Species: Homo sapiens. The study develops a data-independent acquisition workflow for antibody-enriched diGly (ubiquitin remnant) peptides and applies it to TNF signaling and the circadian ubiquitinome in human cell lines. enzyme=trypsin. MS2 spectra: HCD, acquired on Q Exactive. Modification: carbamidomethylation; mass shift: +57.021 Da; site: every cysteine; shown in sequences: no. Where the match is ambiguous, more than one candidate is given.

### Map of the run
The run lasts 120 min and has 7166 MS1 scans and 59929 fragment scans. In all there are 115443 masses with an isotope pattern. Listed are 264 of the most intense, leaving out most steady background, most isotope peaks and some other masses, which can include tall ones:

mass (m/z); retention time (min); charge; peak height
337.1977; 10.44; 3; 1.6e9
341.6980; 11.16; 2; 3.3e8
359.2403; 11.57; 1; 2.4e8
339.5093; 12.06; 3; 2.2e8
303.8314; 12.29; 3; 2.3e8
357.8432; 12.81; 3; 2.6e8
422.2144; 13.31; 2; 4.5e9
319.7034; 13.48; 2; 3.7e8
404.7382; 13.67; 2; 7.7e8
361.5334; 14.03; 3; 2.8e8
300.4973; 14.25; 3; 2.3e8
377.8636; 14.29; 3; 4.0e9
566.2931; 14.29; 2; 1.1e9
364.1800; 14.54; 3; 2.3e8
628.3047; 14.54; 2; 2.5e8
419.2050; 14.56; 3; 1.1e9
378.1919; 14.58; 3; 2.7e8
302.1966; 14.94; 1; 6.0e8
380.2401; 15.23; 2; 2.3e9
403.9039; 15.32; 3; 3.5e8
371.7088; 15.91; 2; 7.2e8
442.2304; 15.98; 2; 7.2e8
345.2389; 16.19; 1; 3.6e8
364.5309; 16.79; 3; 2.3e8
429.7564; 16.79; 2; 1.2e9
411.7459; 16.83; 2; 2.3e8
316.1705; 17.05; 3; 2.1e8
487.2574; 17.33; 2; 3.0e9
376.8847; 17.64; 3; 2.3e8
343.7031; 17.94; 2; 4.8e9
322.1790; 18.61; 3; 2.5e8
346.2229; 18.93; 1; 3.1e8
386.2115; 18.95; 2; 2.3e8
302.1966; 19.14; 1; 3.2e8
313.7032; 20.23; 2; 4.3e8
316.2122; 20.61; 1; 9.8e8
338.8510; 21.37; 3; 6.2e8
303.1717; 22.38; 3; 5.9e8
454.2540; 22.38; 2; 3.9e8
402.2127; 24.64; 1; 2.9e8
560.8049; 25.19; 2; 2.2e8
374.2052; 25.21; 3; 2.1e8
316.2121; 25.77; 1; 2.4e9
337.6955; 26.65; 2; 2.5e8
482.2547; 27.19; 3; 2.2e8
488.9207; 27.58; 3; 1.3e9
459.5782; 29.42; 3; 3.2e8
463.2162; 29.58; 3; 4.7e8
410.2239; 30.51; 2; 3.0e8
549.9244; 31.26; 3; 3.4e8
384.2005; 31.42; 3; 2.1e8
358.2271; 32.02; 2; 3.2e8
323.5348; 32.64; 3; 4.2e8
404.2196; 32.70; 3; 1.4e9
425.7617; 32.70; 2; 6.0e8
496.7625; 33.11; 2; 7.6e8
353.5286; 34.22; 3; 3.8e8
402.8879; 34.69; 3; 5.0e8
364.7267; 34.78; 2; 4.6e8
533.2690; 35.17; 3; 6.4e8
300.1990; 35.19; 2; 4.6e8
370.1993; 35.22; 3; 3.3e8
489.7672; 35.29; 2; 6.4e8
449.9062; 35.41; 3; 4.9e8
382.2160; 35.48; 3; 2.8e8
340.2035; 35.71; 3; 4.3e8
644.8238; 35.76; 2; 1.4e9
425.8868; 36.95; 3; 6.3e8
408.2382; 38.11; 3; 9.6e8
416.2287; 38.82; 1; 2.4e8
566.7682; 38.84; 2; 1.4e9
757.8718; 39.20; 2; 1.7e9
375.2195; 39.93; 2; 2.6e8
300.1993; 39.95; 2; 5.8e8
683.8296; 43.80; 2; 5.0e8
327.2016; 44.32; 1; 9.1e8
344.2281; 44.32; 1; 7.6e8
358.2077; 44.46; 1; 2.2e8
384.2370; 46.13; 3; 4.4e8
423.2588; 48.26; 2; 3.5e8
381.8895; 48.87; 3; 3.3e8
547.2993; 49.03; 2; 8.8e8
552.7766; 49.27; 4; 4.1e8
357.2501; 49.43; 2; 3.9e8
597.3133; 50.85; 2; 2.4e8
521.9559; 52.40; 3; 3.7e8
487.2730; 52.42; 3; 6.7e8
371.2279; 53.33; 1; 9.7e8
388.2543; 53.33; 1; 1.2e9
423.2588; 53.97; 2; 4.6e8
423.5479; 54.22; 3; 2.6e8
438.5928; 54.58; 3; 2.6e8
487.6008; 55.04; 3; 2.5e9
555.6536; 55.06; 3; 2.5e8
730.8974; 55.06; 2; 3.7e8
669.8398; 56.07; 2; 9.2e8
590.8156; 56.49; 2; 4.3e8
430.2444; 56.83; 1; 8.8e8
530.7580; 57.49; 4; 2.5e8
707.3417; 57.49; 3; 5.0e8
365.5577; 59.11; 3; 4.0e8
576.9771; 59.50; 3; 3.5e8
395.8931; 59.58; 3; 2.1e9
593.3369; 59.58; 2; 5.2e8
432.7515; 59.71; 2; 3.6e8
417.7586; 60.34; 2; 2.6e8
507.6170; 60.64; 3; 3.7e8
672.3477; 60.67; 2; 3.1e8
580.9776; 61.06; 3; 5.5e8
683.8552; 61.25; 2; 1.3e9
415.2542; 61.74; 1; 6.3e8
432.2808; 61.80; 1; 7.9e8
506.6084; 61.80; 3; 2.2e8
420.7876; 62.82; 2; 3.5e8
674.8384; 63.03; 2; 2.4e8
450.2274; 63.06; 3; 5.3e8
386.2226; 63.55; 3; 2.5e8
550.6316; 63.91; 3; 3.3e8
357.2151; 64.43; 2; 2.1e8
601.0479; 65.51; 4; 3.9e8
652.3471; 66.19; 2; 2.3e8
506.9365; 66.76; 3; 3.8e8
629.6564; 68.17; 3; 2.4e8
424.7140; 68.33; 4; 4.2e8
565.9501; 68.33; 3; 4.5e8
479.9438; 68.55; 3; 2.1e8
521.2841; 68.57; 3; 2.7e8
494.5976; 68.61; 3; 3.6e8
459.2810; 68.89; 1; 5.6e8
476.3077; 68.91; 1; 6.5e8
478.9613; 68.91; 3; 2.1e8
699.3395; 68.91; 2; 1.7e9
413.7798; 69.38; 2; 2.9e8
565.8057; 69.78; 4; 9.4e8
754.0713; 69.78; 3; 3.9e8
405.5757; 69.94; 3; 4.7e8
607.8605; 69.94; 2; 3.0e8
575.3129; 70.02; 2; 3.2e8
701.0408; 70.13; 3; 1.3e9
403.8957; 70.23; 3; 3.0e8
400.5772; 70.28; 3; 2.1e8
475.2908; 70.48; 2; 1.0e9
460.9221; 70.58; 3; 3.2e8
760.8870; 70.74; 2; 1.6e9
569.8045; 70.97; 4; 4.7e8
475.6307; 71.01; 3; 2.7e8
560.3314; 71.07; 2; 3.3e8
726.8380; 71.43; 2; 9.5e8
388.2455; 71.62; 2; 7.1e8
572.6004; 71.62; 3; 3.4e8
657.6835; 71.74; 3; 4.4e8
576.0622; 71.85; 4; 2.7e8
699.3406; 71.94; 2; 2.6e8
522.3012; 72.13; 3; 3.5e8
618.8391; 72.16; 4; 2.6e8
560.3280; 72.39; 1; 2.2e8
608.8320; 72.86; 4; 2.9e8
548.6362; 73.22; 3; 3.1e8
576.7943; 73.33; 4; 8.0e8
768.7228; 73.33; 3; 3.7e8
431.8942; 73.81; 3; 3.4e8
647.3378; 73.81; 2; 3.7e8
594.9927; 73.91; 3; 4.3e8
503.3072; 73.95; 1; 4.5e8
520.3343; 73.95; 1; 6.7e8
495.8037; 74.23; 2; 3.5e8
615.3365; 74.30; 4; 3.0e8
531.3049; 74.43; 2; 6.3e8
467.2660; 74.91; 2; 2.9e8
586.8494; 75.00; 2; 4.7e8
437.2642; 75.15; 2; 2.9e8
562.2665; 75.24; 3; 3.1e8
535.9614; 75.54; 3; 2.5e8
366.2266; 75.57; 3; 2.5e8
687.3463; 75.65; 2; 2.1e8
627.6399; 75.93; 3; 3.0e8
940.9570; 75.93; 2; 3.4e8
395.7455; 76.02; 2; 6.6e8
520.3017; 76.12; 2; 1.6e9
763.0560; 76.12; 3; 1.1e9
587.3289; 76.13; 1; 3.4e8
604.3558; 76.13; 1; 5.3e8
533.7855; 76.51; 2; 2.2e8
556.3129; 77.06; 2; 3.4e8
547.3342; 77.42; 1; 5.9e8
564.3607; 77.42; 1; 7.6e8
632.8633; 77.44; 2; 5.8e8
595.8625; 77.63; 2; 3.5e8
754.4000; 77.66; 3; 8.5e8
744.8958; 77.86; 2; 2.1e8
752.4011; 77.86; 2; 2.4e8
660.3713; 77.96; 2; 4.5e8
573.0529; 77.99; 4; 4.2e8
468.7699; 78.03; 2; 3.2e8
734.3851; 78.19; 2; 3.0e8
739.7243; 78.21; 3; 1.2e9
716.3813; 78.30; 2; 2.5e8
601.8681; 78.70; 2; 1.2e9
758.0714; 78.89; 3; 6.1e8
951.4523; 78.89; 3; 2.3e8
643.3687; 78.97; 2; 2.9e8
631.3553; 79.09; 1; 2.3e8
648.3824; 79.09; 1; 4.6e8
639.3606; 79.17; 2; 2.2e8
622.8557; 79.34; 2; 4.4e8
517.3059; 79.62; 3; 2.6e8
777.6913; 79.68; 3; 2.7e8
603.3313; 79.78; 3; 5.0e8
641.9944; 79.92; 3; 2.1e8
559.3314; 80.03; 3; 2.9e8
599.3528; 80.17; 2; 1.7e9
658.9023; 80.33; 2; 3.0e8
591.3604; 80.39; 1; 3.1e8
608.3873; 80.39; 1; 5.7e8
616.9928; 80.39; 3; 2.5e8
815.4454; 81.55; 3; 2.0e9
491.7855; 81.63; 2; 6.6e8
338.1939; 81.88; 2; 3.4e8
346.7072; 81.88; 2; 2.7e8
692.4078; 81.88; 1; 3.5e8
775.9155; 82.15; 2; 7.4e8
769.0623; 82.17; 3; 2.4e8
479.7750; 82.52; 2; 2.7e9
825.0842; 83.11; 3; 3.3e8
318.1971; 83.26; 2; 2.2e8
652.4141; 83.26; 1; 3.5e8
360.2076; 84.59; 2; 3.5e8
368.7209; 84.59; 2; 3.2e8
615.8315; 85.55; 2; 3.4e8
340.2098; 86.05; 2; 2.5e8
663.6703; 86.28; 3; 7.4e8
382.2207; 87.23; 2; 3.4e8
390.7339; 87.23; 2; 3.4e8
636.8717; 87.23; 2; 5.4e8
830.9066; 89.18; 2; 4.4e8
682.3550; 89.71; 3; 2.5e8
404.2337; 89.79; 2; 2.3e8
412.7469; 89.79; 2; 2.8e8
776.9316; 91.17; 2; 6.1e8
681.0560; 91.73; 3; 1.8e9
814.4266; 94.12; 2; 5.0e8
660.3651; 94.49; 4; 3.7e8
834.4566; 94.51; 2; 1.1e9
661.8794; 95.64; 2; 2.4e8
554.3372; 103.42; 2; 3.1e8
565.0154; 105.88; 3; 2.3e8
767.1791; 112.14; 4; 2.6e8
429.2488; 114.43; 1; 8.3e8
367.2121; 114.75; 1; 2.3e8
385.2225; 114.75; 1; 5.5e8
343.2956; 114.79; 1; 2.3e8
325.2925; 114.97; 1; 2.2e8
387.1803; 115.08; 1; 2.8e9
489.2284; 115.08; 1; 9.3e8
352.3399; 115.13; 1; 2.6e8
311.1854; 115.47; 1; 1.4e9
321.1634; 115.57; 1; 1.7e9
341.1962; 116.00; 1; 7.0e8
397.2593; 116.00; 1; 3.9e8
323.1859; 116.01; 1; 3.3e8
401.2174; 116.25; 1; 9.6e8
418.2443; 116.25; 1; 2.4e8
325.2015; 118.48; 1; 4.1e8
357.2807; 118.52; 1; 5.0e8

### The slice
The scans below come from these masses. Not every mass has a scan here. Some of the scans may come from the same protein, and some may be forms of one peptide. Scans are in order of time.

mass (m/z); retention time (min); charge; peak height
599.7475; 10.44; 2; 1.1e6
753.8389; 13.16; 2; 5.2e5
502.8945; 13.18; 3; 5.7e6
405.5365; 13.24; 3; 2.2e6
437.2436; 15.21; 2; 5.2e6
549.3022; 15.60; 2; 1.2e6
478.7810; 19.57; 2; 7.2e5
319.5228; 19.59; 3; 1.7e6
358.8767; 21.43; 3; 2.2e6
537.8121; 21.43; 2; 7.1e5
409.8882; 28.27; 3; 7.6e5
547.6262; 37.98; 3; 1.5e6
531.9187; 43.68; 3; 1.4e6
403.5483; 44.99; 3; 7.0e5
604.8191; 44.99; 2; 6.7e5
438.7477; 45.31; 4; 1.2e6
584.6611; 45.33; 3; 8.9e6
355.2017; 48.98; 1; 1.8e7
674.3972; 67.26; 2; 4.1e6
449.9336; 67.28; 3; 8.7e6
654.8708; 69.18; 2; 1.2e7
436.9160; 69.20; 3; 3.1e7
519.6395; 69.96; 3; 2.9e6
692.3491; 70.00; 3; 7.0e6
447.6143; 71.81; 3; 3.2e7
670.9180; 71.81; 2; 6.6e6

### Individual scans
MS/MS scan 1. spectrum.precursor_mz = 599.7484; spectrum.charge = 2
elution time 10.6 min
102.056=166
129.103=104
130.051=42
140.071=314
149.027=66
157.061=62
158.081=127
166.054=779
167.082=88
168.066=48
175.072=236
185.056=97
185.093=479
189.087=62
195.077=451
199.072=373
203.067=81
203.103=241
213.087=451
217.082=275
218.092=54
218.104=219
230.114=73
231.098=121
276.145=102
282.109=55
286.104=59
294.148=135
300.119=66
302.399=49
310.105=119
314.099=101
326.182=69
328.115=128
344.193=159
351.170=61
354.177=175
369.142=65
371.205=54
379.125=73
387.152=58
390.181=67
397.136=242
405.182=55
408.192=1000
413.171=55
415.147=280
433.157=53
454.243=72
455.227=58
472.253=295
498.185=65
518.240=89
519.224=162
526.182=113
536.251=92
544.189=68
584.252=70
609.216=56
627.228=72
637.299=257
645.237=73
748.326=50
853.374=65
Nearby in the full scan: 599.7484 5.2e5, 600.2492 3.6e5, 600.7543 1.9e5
Fragment annotation:
y2	408.192
y1	166.054
b2-H2O	213.087
int. TD-H2O	199.072
y3-CH4SO	472.253
b4-H2O	415.147
int. TD	217.082
y4	637.299
a2	203.103
int. DS-CO	175.072
a1	102.056
y3-NH3	519.224
y2-CH4SO	344.193
b3-H2O	328.115
b2	231.098
int. DS-H2O	185.056
y3	536.251
y3-H2O	518.240
int. DS	203.067
int. TQ	230.114
b6-H2O	645.237
b5-H2O	544.189
y2-H2O	390.181
y6	853.374
int. TD-CO	189.087
int. QK[GG]	371.205
b4	433.157
y5-H2O	748.326
Proposed sequence: ETDSETQK[GG]M[Oxidation]
Estimated confidence: 0.99
From: Erbin (ERBIN, Q96RT1)

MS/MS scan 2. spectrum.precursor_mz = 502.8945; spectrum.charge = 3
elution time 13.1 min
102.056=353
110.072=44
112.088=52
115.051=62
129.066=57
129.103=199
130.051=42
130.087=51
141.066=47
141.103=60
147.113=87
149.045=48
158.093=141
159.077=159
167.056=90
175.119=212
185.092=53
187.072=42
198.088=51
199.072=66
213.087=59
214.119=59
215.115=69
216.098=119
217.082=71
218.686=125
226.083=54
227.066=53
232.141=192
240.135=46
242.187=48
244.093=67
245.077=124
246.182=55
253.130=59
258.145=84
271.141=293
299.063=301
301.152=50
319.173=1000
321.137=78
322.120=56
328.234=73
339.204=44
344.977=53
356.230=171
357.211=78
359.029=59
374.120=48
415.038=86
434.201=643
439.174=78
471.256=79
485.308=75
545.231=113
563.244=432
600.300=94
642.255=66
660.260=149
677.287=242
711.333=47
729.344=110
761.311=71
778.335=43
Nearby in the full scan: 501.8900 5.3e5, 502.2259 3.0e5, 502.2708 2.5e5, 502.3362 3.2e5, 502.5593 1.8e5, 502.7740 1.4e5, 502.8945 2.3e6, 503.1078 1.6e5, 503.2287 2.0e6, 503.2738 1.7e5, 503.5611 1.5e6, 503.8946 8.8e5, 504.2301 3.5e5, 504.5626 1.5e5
Fragment annotation:
y3	319.173
y4	434.201
y5	563.244
immonium E	102.056
y6	677.287
y1	175.119
y2	232.141
b2	356.230
y6-NH3	660.260
y1-NH3	158.093
int. DE	245.077
int. TN	216.098
y5-H2O	545.231
b5	729.344
b4	600.300
b3	471.256
a2	328.234
int. DE-CO	217.082
y7-NH3	761.311
y2-NH3	215.115
int. NE	244.093
int. NE-H2O	226.083
int. DE-H2O	227.066
immonium R-NH3	112.088
int. TN-H2O	198.088
int. DEE	374.120
b5-H2O	711.333
b2-NH3	339.204
y7	778.335
Proposed sequence: LK[GG]DEETNEDSGR
Estimated confidence: 0.99
From: Erbin (ERBIN, Q96RT1)

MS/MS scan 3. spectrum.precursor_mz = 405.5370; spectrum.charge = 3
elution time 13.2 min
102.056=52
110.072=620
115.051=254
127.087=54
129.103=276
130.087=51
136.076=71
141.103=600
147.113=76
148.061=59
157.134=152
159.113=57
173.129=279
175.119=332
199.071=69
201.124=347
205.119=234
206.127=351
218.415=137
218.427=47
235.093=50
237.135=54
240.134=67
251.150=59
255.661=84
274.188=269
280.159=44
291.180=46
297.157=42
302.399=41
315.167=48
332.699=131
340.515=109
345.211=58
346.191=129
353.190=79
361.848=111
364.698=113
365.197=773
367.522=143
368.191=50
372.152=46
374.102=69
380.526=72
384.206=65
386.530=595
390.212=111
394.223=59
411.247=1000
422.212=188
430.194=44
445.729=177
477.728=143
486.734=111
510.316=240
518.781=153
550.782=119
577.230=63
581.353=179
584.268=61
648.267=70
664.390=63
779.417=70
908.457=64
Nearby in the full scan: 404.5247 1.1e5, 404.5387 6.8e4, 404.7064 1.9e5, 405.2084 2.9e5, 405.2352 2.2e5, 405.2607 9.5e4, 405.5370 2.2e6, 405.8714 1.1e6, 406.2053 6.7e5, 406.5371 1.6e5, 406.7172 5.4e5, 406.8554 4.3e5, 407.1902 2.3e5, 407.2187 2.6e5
Fragment annotation:
y3	411.247
immonium H	110.072
y3++	206.127
y1	175.119
y2	274.188
y4	510.316
y7++	422.212
y5	581.353
y8-H2O++	477.728
y6-CH4SO++	332.699
y6++	364.698
y7-CH4SO++	390.212
y8++	486.734
y4++	255.661
y7-CH4SO	779.417
precursor-CH4SO+++	384.206
y8-CH4SO	908.457
y6-CH4SO	664.390
y3-NH3	394.223
immonium E	102.056
y5++	291.180
Proposed sequence: K[GG]EDM[Oxidation]AVHVR
Estimated confidence: 0.99
From: E3 ubiquitin-protein ligase HUWE1 (HUWE1, Q7Z6Z7)

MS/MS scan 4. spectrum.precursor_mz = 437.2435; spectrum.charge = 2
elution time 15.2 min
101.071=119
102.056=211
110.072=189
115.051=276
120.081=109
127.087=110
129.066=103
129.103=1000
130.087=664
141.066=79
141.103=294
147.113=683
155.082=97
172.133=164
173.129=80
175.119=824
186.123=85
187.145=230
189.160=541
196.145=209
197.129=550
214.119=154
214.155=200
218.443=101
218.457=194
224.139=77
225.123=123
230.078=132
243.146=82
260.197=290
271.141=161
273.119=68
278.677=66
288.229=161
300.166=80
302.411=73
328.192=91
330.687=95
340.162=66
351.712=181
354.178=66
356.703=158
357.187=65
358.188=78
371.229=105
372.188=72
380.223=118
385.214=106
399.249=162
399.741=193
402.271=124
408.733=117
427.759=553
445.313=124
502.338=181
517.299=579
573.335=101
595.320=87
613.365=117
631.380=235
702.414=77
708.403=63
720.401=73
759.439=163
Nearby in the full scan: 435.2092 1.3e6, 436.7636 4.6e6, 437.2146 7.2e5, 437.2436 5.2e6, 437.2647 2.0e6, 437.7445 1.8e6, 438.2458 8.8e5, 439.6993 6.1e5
Fragment annotation:
y1-H2O	129.103
y1	147.113
y1-NH3	130.087
y5	517.299
y6	759.439
y4	402.271
y6++	380.223
b2-NH3	340.162
b2	357.187
Proposed sequence: NK[GG]DVGVK
Estimated confidence: 0.98
From: Erbin (ERBIN, Q96RT1)

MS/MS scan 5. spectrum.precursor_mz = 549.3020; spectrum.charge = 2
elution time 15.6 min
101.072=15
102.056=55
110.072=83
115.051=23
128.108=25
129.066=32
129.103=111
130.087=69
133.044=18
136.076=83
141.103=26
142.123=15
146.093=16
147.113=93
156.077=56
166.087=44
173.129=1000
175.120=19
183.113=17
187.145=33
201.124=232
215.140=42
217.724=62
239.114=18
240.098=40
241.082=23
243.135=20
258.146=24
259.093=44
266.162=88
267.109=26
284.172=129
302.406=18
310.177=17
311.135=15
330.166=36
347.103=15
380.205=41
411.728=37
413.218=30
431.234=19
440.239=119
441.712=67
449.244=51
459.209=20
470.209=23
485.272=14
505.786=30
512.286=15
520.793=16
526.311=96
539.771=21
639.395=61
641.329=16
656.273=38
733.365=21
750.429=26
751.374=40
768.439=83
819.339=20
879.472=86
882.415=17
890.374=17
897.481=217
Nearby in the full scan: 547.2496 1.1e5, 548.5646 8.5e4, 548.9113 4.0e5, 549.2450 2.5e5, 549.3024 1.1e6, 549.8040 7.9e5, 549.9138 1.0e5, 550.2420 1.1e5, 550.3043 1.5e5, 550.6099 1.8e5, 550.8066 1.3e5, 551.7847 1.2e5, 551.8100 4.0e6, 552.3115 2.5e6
Fragment annotation: none made
Proposed sequence: none found

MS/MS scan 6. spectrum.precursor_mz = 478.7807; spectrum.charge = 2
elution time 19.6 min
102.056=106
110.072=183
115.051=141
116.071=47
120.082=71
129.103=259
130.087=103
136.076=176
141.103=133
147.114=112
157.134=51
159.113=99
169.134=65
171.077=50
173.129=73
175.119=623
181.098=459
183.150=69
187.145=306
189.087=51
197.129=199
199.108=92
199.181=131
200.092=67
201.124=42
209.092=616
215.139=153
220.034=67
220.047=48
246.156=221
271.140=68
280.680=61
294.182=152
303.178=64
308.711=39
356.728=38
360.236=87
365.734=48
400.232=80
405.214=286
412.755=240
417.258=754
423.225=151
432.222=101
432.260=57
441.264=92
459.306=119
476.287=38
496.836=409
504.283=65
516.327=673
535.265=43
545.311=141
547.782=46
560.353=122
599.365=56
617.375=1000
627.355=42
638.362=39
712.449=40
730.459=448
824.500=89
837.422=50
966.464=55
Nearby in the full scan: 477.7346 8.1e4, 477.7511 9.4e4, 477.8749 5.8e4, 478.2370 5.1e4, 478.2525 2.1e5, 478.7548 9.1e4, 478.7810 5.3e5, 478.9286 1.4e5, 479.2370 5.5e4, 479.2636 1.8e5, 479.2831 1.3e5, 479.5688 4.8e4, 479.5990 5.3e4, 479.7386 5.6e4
Fragment annotation:
y4	617.375
y2	417.258
y3	516.327
y1	175.119
b2-H2O	209.092
y5	730.459
int. LT-CO	187.145
int. LT-H2O	197.129
int. LT	215.139
b4-H2O	423.225
a1	102.056
a2	199.108
y2-NH3	400.232
int. TV-CO	173.129
y4-H2O	599.365
y5++	365.734
int. TV	201.124
y5-H2O	712.449
y5-H2O++	356.728
Proposed sequence: EPLTVK[GG]R
Estimated confidence: 0.99
From: Zinc finger protein 675 (ZNF675, Q8TD23)

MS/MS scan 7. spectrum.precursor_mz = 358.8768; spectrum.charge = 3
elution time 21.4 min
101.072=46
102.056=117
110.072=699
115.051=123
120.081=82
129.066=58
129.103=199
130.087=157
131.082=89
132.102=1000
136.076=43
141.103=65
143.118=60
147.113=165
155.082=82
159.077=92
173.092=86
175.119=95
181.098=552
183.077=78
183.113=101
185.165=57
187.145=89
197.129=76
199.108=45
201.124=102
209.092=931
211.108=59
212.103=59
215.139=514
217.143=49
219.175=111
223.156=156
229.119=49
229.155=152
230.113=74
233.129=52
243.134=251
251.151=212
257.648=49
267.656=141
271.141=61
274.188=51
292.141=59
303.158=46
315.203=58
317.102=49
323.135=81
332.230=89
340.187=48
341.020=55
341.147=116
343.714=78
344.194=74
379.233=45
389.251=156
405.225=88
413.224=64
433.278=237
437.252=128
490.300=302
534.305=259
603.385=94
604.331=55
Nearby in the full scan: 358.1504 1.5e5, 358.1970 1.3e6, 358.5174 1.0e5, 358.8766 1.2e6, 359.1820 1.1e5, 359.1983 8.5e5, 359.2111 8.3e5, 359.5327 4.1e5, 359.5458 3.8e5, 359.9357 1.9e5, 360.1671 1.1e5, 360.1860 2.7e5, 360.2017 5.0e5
Fragment annotation:
a2	215.139
y3	490.300
b2	243.134
y1-H2O	129.103
y1	147.113
y1-NH3	130.087
y2	389.251
immonium E	102.056
y4	603.385
y5-H2O++	343.714
Proposed sequence: LEAGTLTK[GG]K
Estimated confidence: 0.99
From: Neuralized-like protein 4 (NEURL4, Q96JN8)

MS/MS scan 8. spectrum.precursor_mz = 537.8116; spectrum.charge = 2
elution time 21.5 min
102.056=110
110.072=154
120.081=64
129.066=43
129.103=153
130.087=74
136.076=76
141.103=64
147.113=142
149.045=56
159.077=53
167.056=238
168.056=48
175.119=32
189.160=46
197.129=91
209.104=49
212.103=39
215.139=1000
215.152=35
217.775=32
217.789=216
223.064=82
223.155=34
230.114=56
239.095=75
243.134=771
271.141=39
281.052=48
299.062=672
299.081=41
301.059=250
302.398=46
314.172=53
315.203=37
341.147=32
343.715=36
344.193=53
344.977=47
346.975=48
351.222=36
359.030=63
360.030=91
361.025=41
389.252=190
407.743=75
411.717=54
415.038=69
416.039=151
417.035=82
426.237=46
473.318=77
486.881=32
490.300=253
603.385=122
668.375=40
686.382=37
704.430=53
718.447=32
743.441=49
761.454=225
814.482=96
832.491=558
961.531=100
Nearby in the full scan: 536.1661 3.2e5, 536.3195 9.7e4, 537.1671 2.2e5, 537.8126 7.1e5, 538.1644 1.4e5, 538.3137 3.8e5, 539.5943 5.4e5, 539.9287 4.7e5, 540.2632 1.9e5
Same neutral mass as scan 7, in a different charge state and at about the same time. The peaks in common include that scan's b2, y1, y2, y3 and y4.
Fragment annotation:
a2	215.139
b2	243.134
y7	832.491
y3	490.300
y6	761.454
y2	389.252
y1-H2O	129.103
y1	147.113
y4	603.385
immonium E	102.056
y8	961.531
y7-H2O	814.482
y7-H2O++	407.743
y1-NH3	130.087
int. AGT	230.114
int. TK[GG]	344.193
b3	314.172
y5	704.430
int. GT	159.077
y6-H2O	743.441
int. AG	129.066
int. AGT-H2O	212.103
y5-H2O++	343.715
Proposed sequence: LEAGTLTK[GG]K
Estimated confidence: 0.99
From: Neuralized-like protein 4 (NEURL4, Q96JN8)

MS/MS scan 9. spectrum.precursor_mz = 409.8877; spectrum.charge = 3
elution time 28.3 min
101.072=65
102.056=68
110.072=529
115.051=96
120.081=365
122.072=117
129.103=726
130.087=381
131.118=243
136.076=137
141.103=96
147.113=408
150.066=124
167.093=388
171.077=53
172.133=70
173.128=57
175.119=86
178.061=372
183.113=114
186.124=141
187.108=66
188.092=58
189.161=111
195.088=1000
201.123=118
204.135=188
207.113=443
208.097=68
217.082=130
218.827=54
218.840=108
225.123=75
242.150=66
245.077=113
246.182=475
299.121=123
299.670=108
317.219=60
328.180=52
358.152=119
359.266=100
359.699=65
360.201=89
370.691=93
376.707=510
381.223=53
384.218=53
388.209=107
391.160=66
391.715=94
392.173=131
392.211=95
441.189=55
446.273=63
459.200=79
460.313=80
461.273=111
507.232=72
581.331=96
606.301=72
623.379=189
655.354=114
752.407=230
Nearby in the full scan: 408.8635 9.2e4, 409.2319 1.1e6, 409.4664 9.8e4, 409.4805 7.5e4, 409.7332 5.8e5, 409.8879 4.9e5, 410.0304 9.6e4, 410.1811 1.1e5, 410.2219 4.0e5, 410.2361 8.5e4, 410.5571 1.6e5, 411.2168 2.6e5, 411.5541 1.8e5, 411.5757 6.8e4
Fragment annotation:
y1-H2O	129.103
immonium H	110.072
y8++	376.707
y2	246.182
y1	147.113
y1-NH3	130.087
immonium F	120.081
y8	752.407
y7	655.354
y5	461.273
y6++	299.670
b2-NH3	225.123
int. PGHSGA	507.232
b2	242.150
immonium Q	101.072
y3	317.219
y7++	328.180
Proposed sequence: LQSFPGHSGAVK
Estimated confidence: 0.99
From: WD repeat-containing protein 81 (WDR81, Q562E7)

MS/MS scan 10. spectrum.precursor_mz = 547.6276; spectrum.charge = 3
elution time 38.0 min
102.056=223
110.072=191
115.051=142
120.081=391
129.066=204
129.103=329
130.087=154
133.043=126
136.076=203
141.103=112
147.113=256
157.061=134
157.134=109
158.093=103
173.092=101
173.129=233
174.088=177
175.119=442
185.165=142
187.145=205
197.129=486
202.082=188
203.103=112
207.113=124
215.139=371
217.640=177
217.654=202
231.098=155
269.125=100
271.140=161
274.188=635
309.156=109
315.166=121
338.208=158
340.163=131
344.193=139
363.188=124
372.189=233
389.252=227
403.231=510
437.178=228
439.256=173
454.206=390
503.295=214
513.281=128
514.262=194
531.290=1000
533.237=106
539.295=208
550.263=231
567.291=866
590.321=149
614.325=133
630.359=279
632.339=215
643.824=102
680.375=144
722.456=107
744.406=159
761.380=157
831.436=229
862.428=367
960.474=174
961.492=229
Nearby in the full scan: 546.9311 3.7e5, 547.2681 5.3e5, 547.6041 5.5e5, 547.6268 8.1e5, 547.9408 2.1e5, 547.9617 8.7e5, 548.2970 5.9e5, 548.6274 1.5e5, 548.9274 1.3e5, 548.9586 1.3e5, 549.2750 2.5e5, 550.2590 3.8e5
Fragment annotation:
b6	567.291
b5	454.206
y6	862.428
y1-H2O	129.103
y1	147.113
y5-H2O++	372.189
b6-NH3	550.263
y7	961.492
b5-NH3	437.178
y2	389.252
immonium E	102.056
y4	632.339
y3	503.295
a6	539.295
y5	761.380
y1-NH3	130.087
b7	680.375
y4-H2O	614.325
b4	340.163
b3	269.125
Proposed sequence: PNGANILVTEENK[GG]K
Estimated confidence: 0.99
From: E3 ubiquitin-protein ligase HUWE1 (HUWE1, Q7Z6Z7)

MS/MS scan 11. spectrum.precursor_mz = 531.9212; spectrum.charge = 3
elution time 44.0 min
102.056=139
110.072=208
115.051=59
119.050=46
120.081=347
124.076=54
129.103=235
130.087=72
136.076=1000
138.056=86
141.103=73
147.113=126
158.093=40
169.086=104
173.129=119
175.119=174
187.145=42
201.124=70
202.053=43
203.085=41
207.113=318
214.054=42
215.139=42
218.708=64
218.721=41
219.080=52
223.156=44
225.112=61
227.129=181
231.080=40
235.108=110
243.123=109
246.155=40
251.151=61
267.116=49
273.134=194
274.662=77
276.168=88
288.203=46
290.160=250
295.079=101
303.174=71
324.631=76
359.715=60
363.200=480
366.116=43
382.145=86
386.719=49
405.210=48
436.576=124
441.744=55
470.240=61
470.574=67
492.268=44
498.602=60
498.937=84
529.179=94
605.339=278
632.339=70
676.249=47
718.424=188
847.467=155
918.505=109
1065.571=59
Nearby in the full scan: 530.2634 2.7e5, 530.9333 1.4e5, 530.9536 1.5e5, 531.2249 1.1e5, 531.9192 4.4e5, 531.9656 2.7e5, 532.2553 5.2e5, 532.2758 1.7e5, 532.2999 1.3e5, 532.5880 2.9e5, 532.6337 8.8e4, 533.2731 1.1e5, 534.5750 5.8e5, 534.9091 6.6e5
Fragment annotation:
immonium Y	136.076
y3	363.200
immonium F	120.081
a2	207.113
y4	605.339
y5	718.424
y1	175.119
y6	847.467
immonium E	102.056
b2	235.108
y7	918.505
int. M[Oxidation]M[Oxidation]	295.079
b4	529.179
y2	276.168
b3	382.145
y4++	303.174
y5++	359.715
y8	1065.571
int. AM[Oxidation]	219.080
b5	676.249
int. AM[Oxidation]M[Oxidation]	366.116
y1-NH3	158.093
Proposed sequence: YAM[Oxidation]M[Oxidation]FAELK[GG]STR
Estimated confidence: 0.99
From: E3 ubiquitin-protein ligase HUWE1 (HUWE1, Q7Z6Z7)

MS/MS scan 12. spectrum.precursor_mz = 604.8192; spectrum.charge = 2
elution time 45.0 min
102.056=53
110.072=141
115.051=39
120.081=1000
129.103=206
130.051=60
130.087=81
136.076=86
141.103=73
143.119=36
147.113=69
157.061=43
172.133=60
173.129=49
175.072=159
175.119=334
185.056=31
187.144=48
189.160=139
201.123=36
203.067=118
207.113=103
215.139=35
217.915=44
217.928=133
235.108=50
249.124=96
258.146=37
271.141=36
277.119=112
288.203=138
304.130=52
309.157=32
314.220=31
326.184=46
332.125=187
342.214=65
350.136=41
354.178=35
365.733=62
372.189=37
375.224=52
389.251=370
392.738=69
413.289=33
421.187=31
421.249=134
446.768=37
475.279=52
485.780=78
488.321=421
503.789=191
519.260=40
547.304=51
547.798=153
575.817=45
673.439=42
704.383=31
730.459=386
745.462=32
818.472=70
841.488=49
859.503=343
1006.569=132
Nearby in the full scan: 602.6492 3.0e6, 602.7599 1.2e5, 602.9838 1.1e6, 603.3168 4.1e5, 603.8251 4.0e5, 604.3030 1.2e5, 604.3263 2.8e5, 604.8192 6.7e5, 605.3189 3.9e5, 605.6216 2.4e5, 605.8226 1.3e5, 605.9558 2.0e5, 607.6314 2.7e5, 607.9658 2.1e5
Fragment annotation:
immonium F	120.081
y4	488.321
y5	730.459
y3	389.251
y6	859.503
y1	175.119
y7++	503.789
b3-H2O	332.125
a2	175.072
y2	288.203
y6-H2O++	421.249
y7	1006.569
b2	203.067
int. FE	277.119
int. SF-CO	207.113
int. FE-CO	249.124
int. K[GG]V	342.214
y5++	365.733
immonium E	102.056
y8++	547.304
int. SF	235.108
y6-H2O	841.488
int. VT-CO	173.129
int. TL-CO	187.144
b3	350.136
int. FEK[GG]	519.260
int. EK[GG]	372.189
int. VT	201.123
int. TL	215.139
int. EK[GG]-H2O	354.178
b2-H2O	185.056
int. K[GG]V-CO	314.220
Proposed sequence: DSFEK[GG]VTLR
Estimated confidence: 0.99
From: Zinc finger protein 675 (ZNF675, Q8TD23)

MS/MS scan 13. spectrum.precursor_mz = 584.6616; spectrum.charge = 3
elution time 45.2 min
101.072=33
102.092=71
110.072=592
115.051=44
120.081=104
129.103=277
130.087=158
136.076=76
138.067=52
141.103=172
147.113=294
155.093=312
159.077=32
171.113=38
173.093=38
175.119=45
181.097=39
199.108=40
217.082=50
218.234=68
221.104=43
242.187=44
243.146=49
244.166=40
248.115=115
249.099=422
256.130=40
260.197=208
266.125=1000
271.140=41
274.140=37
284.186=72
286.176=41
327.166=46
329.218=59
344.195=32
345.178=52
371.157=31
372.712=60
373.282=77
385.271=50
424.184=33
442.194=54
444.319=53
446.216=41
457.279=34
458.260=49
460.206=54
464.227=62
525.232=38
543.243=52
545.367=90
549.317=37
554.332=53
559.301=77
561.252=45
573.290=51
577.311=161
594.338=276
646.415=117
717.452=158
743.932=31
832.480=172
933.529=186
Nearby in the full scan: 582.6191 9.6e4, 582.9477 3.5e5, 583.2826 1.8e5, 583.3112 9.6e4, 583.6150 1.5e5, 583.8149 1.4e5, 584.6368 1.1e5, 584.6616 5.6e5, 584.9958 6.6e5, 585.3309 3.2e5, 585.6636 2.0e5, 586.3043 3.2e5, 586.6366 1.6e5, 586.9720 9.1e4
Fragment annotation:
b2	266.125
immonium H	110.072
b2-NH3	249.099
y1	147.113
y1-H2O	129.103
y2	260.197
y9	933.529
y8	832.480
b5	577.311
y7	717.452
y1-NH3	130.087
y6	646.415
b2-H2O	248.115
y5	545.367
b5-H2O	559.301
y3	373.282
b4	464.227
y4	444.319
int. PTLK[GG]	554.332
int. ATTA	345.178
int. TD	217.082
y9-H2O++	458.260
int. QPT	327.166
y2-H2O	242.187
b4-H2O	446.216
int. TAI	286.176
int. ATT-H2O	256.130
int. PT	199.108
int. PT-H2O	181.097
int. AT	173.093
int. PT-CO	171.113
int. ATT	274.140
a5	549.317
int. TLK[GG]	457.279
immonium Q	101.072
int. K[GG]T	344.195
y13++	743.932
Proposed sequence: HQPTLK[GG]TDATTAIIK
Estimated confidence: 0.99
From: E3 ubiquitin-protein ligase HUWE1 (HUWE1, Q7Z6Z7)

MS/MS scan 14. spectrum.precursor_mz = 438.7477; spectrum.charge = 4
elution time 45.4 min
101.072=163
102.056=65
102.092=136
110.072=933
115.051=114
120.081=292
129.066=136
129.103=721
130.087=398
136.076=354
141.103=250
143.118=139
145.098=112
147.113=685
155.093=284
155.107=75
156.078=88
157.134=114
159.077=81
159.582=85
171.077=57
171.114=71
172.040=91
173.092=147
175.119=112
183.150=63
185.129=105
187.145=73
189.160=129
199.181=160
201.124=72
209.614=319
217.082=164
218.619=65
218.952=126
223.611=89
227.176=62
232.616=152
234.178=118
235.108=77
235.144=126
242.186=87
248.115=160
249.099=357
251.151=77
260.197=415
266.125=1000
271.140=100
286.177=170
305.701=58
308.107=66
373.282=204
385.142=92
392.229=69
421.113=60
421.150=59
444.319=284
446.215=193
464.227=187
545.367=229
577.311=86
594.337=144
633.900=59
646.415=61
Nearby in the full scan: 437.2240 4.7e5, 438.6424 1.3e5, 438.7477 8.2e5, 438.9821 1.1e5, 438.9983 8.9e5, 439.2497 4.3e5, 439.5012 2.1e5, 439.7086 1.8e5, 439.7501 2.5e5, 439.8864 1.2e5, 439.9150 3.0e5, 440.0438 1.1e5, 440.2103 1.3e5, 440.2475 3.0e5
Same neutral mass as scan 13, in a different charge state and at about the same time. The peaks in common include that scan's b4, b5, y1, y2, y3, y4, y5 and y6.
Fragment annotation:
b2	266.125
immonium H	110.072
y1-H2O	129.103
y1	147.113
y2	260.197
y1-NH3	130.087
b2-NH3	249.099
y4	444.319
y5	545.367
y3	373.282
b4-H2O	446.215
b4	464.227
int. TAI	286.177
int. TD	217.082
immonium Q	101.072
int. II-CO	199.181
b2-H2O	248.115
b4++	232.616
int. AT	173.092
int. AI-CO	157.134
int. AT-CO	145.098
int. AI	185.129
b4-H2O++	223.611
y2-H2O	242.186
b5	577.311
y3++	187.145
int. II	227.176
y6	646.415
Proposed sequence: HQPTLK[GG]TDATTAIIK
Estimated confidence: 0.99
From: E3 ubiquitin-protein ligase HUWE1 (HUWE1, Q7Z6Z7)

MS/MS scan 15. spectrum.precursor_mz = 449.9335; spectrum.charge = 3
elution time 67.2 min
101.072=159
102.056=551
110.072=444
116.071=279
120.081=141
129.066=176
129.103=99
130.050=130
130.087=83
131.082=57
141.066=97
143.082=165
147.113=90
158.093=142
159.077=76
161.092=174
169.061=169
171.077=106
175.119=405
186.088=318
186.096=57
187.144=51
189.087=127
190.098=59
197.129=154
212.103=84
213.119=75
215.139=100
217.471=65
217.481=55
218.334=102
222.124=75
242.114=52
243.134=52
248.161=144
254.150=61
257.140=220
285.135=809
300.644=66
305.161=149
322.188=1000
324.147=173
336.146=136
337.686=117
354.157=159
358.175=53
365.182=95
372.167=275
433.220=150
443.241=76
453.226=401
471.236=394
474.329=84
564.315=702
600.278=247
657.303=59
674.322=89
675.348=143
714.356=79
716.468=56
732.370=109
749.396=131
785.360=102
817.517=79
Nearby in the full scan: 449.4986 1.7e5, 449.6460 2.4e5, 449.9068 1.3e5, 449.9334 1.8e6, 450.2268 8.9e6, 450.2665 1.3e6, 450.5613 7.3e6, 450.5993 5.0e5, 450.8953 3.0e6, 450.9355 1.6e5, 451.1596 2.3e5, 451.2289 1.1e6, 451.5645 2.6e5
Fragment annotation:
y2-NH3++	116.071
a2	161.092
y2	248.161
b2	189.087
b2-H2O	171.077
y1-H2O	129.103
y1	147.113
y4	474.329
y1-NH3	130.087
y6	817.517
y5	716.468
b3-H2O	242.114
Proposed sequence: STASALTK[GG]LLTK
Estimated confidence: 0.90
From: E3 ubiquitin-protein ligase HUWE1 (HUWE1, Q7Z6Z7)
Likely also present: HFSVEGQLEFR (3+, m/z 450.23): y1 175.119, b2 285.135, y2 322.188, b3 372.167, b4 471.236, y4 564.315, b5 600.278, b6 657.303, y6 749.396, b7 785.360

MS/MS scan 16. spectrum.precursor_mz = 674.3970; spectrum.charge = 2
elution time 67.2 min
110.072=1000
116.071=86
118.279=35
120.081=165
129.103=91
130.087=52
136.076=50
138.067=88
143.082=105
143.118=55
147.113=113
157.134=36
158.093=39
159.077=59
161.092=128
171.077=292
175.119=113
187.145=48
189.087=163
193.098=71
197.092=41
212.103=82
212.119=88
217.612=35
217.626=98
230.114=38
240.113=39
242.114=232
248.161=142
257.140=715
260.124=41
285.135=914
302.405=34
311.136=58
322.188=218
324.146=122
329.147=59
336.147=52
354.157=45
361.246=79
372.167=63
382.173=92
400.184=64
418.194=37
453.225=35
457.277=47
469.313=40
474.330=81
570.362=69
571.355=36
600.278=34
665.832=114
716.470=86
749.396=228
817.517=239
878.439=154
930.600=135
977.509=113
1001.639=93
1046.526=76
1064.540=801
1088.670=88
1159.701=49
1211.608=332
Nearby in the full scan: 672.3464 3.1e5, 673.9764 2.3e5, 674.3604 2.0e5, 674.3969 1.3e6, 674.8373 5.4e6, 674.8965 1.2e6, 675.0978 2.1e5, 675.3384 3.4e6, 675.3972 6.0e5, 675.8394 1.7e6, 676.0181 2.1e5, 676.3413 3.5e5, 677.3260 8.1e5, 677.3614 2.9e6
Same neutral mass as scan 15, at another charge and at about the same time. Shared peaks include scan 15's b2, y1, y2, y4, y5 and y6.
Fragment annotation:
b2-H2O	171.077
y6	817.517
b3-H2O	242.114
b2	189.087
y2	248.161
y7	930.600
a2	161.092
y1	147.113
y8	1001.639
y1-H2O	129.103
y9	1088.670
y5	716.470
int. ASA-H2O	212.103
y4	474.330
y3	361.246
int. LTK[GG]L	570.362
b5-H2O	400.184
b4-H2O	329.147
y1-NH3	130.087
y10	1159.701
int. LTK[GG]	457.277
b3	260.124
int. K[GG]LL	469.313
int. ASA	230.114
b5	418.194
y10-H2O++	571.355
Proposed sequence: STASALTK[GG]LLTK
Estimated confidence: 0.99
From: E3 ubiquitin-protein ligase HUWE1 (HUWE1, Q7Z6Z7)
Likely also present: HFSVEGQLEFR (2+, m/z 674.84): y1 175.119, b2 285.135, y2 322.188, b3 372.167, b5 600.278, y6 749.396, y7 878.439, y8 977.509, y9 1064.540, y10 1211.608

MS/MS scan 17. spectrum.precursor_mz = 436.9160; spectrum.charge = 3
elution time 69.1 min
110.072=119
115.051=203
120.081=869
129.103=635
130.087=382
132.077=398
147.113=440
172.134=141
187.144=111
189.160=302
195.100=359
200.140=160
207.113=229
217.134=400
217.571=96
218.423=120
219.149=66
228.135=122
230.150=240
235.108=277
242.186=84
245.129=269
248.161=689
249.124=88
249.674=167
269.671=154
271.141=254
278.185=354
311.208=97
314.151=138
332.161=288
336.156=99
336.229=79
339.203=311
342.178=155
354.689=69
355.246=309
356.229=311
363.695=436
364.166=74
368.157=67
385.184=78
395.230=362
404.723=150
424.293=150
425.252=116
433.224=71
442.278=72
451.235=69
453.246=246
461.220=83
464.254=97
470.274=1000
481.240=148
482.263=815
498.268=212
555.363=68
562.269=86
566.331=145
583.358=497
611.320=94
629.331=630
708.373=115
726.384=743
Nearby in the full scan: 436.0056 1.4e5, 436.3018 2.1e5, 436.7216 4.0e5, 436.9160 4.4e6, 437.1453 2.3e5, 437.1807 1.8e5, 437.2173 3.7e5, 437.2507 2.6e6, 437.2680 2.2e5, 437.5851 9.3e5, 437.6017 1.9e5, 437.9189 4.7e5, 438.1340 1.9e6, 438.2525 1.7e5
Fragment annotation:
b3	470.274
immonium F	120.081
y4	482.263
y6	726.384
y2	248.161
y1-H2O	129.103
y5	629.331
b4	583.358
y1	147.113
y6++	363.695
int. PF-CO	217.134
y1-NH3	130.087
y3	395.230
b2	356.229
b2-NH3	339.203
int. PFS	332.161
int. FS	235.108
int. PF	245.129
b3-NH3	453.246
y2-H2O	230.150
int. FS-CO	207.113
int. NL-CO	200.140
b4-NH3	566.331
int. PFS-H2O	314.151
int. NL	228.135
y6-H2O	708.373
int. SFT	336.156
y4-H2O	464.254
y5-H2O	611.320
int. FT	249.124
a3	442.278
y6-H2O++	354.689
a4	555.363
Proposed sequence: LK[GG]NLPFSFTK
Estimated confidence: 0.99
From: Erbin (ERBIN, Q96RT1) (or a close relative)

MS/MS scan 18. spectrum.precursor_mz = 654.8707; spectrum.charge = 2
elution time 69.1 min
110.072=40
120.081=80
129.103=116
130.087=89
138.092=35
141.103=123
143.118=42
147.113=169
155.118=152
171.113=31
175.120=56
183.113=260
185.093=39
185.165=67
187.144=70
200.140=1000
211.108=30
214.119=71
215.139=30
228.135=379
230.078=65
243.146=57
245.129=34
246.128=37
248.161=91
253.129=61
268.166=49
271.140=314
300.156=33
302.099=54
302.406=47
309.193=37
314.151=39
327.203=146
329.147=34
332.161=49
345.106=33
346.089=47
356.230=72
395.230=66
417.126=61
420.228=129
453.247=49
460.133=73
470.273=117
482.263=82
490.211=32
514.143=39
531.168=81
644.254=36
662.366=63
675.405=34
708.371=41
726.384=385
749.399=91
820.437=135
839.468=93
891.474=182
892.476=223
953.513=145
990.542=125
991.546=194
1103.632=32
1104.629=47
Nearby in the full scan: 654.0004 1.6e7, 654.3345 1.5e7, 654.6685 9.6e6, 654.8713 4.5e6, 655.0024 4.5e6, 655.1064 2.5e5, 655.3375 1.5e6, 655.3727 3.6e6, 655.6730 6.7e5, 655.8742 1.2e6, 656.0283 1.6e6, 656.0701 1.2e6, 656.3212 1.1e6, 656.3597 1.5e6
Same neutral mass as scan 17, in a different charge state and at about the same time. Shared peaks include scan 17's b2, b3, y1, y2, y3, y4 and y6.
Fragment annotation:
y6	726.384
y1	147.113
y8	953.513
b3	470.273
y1-H2O	129.103
y7	839.468
y2	248.161
y1-NH3	130.087
y4	482.263
immonium F	120.081
b2	356.230
y3	395.230
b3-NH3	453.247
int. PFS	332.161
y6-H2O	708.371
int. PFS-H2O	314.151
Proposed sequence: LK[GG]NLPFSFTK
Estimated confidence: 0.99
From: Erbin (ERBIN, Q96RT1) (or a close relative)

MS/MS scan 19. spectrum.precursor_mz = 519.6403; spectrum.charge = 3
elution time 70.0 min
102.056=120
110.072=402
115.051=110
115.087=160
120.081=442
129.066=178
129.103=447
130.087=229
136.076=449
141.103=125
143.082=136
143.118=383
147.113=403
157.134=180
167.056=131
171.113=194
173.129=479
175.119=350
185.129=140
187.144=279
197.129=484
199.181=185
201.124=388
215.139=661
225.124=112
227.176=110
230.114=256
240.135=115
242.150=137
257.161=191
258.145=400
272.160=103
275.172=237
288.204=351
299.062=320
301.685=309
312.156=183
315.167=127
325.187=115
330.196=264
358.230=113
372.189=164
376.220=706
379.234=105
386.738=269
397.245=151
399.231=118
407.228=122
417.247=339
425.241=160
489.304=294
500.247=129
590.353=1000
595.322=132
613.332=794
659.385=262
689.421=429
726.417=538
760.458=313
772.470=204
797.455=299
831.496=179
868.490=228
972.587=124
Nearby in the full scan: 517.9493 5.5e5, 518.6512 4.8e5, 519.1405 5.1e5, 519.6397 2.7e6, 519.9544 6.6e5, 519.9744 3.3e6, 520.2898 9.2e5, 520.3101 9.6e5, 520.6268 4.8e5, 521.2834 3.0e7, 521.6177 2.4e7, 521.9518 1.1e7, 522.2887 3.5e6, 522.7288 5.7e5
Fragment annotation:
y5	590.353
b5	613.332
y3	376.220
b6	726.417
y1-H2O	129.103
y6	689.421
y1	147.113
y2-NH3	258.145
y7	760.458
b7	797.455
y4	489.304
y2	275.172
y1-NH3	130.087
b8	868.490
y2-H2O	257.161
y8	831.496
b2	372.189
int. AGL	242.150
b5-H2O	595.322
b4	500.247
immonium E	102.056
b7++	399.231
int. AVT	272.160
Proposed sequence: K[GG]EAGLLAAVTLTQK
Estimated confidence: 0.99
From: WD repeat-containing protein 81 (WDR81, Q562E7)

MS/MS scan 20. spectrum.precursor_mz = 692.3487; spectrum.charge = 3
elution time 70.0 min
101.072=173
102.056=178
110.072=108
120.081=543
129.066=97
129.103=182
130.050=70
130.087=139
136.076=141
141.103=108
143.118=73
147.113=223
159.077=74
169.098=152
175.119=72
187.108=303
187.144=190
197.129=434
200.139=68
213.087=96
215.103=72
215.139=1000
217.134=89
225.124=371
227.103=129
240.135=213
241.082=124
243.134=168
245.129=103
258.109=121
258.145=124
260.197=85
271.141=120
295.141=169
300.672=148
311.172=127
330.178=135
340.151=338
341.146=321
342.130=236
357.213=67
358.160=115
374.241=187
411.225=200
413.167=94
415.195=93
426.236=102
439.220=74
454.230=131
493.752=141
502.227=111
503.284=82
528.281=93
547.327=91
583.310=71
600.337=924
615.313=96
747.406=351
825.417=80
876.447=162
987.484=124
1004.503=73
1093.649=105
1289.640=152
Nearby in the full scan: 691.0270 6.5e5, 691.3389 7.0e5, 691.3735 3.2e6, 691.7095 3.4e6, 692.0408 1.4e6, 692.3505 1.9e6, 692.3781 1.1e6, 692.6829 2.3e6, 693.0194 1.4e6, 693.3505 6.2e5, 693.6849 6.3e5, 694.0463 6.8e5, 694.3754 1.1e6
Fragment annotation:
a2	215.139
y5	600.337
immonium F	120.081
b2-H2O	225.124
y6	747.406
b3-H2O	340.151
int. PEN	341.146
int. VS	187.108
y1	147.113
y3	374.241
y1-H2O	129.103
a1	102.056
immonium Q	101.072
b2	243.134
y7	876.447
int. VS-H2O	169.098
y11	1289.640
y5++	300.672
y8-H2O++	493.752
y1-NH3	130.087
int. SK[GG]	330.178
int. PENI	454.230
int. PE	227.103
y8-NH3	987.484
int. QE	258.109
b3	358.160
int. SK[GG]N[Deamidated]G	502.227
int. FP	245.129
int. K[GG]N[Deamidated]GI	528.281
int. K[GG]N[Deamidated]G	415.195
int. FP-CO	217.134
y2	260.197
y4	503.284
b4-H2O	439.220
y8	1004.503
int. DV	215.103
y5-NH3	583.310
y3-NH3	357.213
Proposed sequence: ELDVSK[GG]N[Deamidated]GIQEFPENIK
Estimated confidence: 0.90
From: Erbin (ERBIN, Q96RT1)

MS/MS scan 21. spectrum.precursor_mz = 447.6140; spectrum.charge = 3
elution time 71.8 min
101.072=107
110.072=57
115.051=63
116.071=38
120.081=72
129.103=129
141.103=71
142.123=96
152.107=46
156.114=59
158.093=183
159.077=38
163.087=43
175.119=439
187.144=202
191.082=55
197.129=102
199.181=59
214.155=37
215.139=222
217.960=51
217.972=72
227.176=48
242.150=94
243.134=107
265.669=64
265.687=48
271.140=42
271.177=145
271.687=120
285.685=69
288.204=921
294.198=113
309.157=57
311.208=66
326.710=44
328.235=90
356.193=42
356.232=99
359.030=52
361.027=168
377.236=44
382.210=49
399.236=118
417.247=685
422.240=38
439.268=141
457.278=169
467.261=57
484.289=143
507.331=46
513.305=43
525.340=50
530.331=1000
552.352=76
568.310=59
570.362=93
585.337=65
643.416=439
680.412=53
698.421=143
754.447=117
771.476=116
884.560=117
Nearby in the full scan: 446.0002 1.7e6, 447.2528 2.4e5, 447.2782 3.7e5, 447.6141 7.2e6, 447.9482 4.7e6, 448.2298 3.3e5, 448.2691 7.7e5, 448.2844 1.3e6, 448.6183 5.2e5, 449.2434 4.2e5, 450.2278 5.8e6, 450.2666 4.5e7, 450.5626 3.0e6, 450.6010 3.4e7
Fragment annotation:
y4	530.331
y2	288.204
y3	417.247
y1	175.119
y5	643.416
b2	215.139
a2	187.144
y1-NH3	158.093
b3	457.278
y2-NH3	271.177
int. K[GG]LQ	484.289
b5	698.421
b3-H2O	439.268
y3-H2O	399.236
y7	884.560
y6-NH3	754.447
y6	771.476
immonium Q	101.072
int. LE	243.134
b2-H2O	197.129
int. K[GG]L	356.232
int. LQ	242.150
b4	570.362
int. K[GG]L-CO	328.235
b4-H2O	552.352
b4++	285.685
int. TK[GG]LQ	585.337
y4++	265.669
int. IL-CO	199.181
b5-H2O	680.412
int. IL	227.176
y6-H2O++	377.236
y4-NH3	513.305
int. LQ-CO	214.155
Proposed sequence: LTK[GG]LQILELR
Estimated confidence: 0.99
From: Erbin (ERBIN, Q96RT1)

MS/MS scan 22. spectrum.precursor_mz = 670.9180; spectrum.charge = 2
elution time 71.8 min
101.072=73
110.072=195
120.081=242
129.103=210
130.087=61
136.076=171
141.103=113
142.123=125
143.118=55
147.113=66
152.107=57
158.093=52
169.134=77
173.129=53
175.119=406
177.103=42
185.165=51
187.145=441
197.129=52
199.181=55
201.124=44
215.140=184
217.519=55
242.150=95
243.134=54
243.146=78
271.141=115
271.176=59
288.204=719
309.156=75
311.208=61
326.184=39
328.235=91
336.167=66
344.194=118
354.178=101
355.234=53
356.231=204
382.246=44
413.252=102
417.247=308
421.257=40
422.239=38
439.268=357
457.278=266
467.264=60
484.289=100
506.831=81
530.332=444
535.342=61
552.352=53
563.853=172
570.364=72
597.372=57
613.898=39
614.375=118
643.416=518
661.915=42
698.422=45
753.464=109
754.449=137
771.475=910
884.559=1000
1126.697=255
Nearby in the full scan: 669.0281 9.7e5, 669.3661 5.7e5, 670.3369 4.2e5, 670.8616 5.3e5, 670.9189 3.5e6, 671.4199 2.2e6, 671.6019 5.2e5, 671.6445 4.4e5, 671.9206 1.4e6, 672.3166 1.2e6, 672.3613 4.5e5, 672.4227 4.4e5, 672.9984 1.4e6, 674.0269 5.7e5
The same neutral mass as scan 21, in a different charge state and at about the same time. Recurring here: scan 21's b5, y1, y2, y3, y4, y5, y6 and y7.
Fragment annotation:
y7	884.559
y6	771.475
y2	288.204
y5	643.416
y4	530.332
a2	187.145
y1	175.119
b3-H2O	439.268
y3	417.247
b3	457.278
y8	1126.697
int. K[GG]L	356.231
b2	215.140
y8++	563.853
y6-NH3	754.449
int. TK[GG]	344.194
y9++	614.375
y6-H2O	753.464
int. K[GG]LQ	484.289
int. LQ	242.150
int. K[GG]L-CO	328.235
immonium Q	101.072
b4	570.364
y2-NH3	271.176
int. K[GG]LQI	597.372
int. LE	243.134
b4-H2O	552.352
int. LQI	355.234
y1-NH3	158.093
b2-H2O	197.129
b5	698.422
precursor-H2O++	661.915
int. TK[GG]-H2O	326.184
Proposed sequence: LTK[GG]LQILELR
Estimated confidence: 0.99
From: Erbin (ERBIN, Q96RT1)

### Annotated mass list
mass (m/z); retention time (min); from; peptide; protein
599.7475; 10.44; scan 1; ETDSETQK[GG]M[Oxidation]; ERBIN
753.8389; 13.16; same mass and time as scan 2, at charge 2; LK[GG]DEETNEDSGR; ERBIN
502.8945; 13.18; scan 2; LK[GG]DEETNEDSGR; ERBIN
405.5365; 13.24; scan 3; K[GG]EDM[Oxidation]AVHVR; HUWE1
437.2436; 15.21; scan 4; NK[GG]DVGVK; ERBIN
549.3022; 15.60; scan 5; not assigned; -
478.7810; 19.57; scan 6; EPLTVK[GG]R; ZNF675
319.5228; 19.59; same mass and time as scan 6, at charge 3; EPLTVK[GG]R; ZNF675
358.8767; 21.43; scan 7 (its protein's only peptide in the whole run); LEAGTLTK[GG]K; NEURL4 (rests on one peptide)
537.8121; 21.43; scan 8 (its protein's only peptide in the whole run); LEAGTLTK[GG]K; NEURL4 (rests on one peptide)
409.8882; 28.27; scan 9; LQSFPGHSGAVK; WDR81
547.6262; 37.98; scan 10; PNGANILVTEENK[GG]K; HUWE1
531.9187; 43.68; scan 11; YAM[Oxidation]M[Oxidation]FAELK[GG]STR; HUWE1
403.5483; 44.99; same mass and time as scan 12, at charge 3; DSFEK[GG]VTLR; ZNF675
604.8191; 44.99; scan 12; DSFEK[GG]VTLR; ZNF675
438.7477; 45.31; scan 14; HQPTLK[GG]TDATTAIIK; HUWE1
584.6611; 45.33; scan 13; HQPTLK[GG]TDATTAIIK; HUWE1
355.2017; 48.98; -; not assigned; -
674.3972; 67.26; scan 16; STASALTK[GG]LLTK; HUWE1
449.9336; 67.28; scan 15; STASALTK[GG]LLTK; HUWE1
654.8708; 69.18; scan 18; LK[GG]NLPFSFTK; ERBIN (or a close relative)
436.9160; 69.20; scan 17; LK[GG]NLPFSFTK; ERBIN (or a close relative)
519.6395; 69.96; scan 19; K[GG]EAGLLAAVTLTQK; WDR81
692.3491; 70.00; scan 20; ELDVSK[GG]N[Deamidated]GIQEFPENIK; ERBIN
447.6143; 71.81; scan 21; LTK[GG]LQILELR; ERBIN
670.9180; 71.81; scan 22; LTK[GG]LQILELR; ERBIN

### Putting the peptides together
- Scans 1, 2, 4, 17, 18, 20, 21 and 22: 6 peptides of Erbin (ERBIN, Q96RT1). These scans cover residues 96-112, 160-169, 380-389, 412-420, 505-516 and 528-534 of its 1412 residues. 1 of the peptides could also come from a close relative.
- Scans 3, 10, 11, 13, 14, 15 and 16: 5 peptides of E3 ubiquitin-protein ligase HUWE1 (HUWE1, Q7Z6Z7). These scans cover residues 669-683, 1100-1111, 1791-1802, 4014-4022 and 4191-4204 of its 4374 residues.
- Scans 6 and 12: 2 peptides of Zinc finger protein 675 (ZNF675, Q8TD23). These scans cover residues 61-67 and 93-101 of its 568 residues.
- Scans 9 and 19: 2 peptides of WD repeat-containing protein 81 (WDR81, Q562E7). These scans cover residues 1338-1351 and 1641-1652 of its 1941 residues.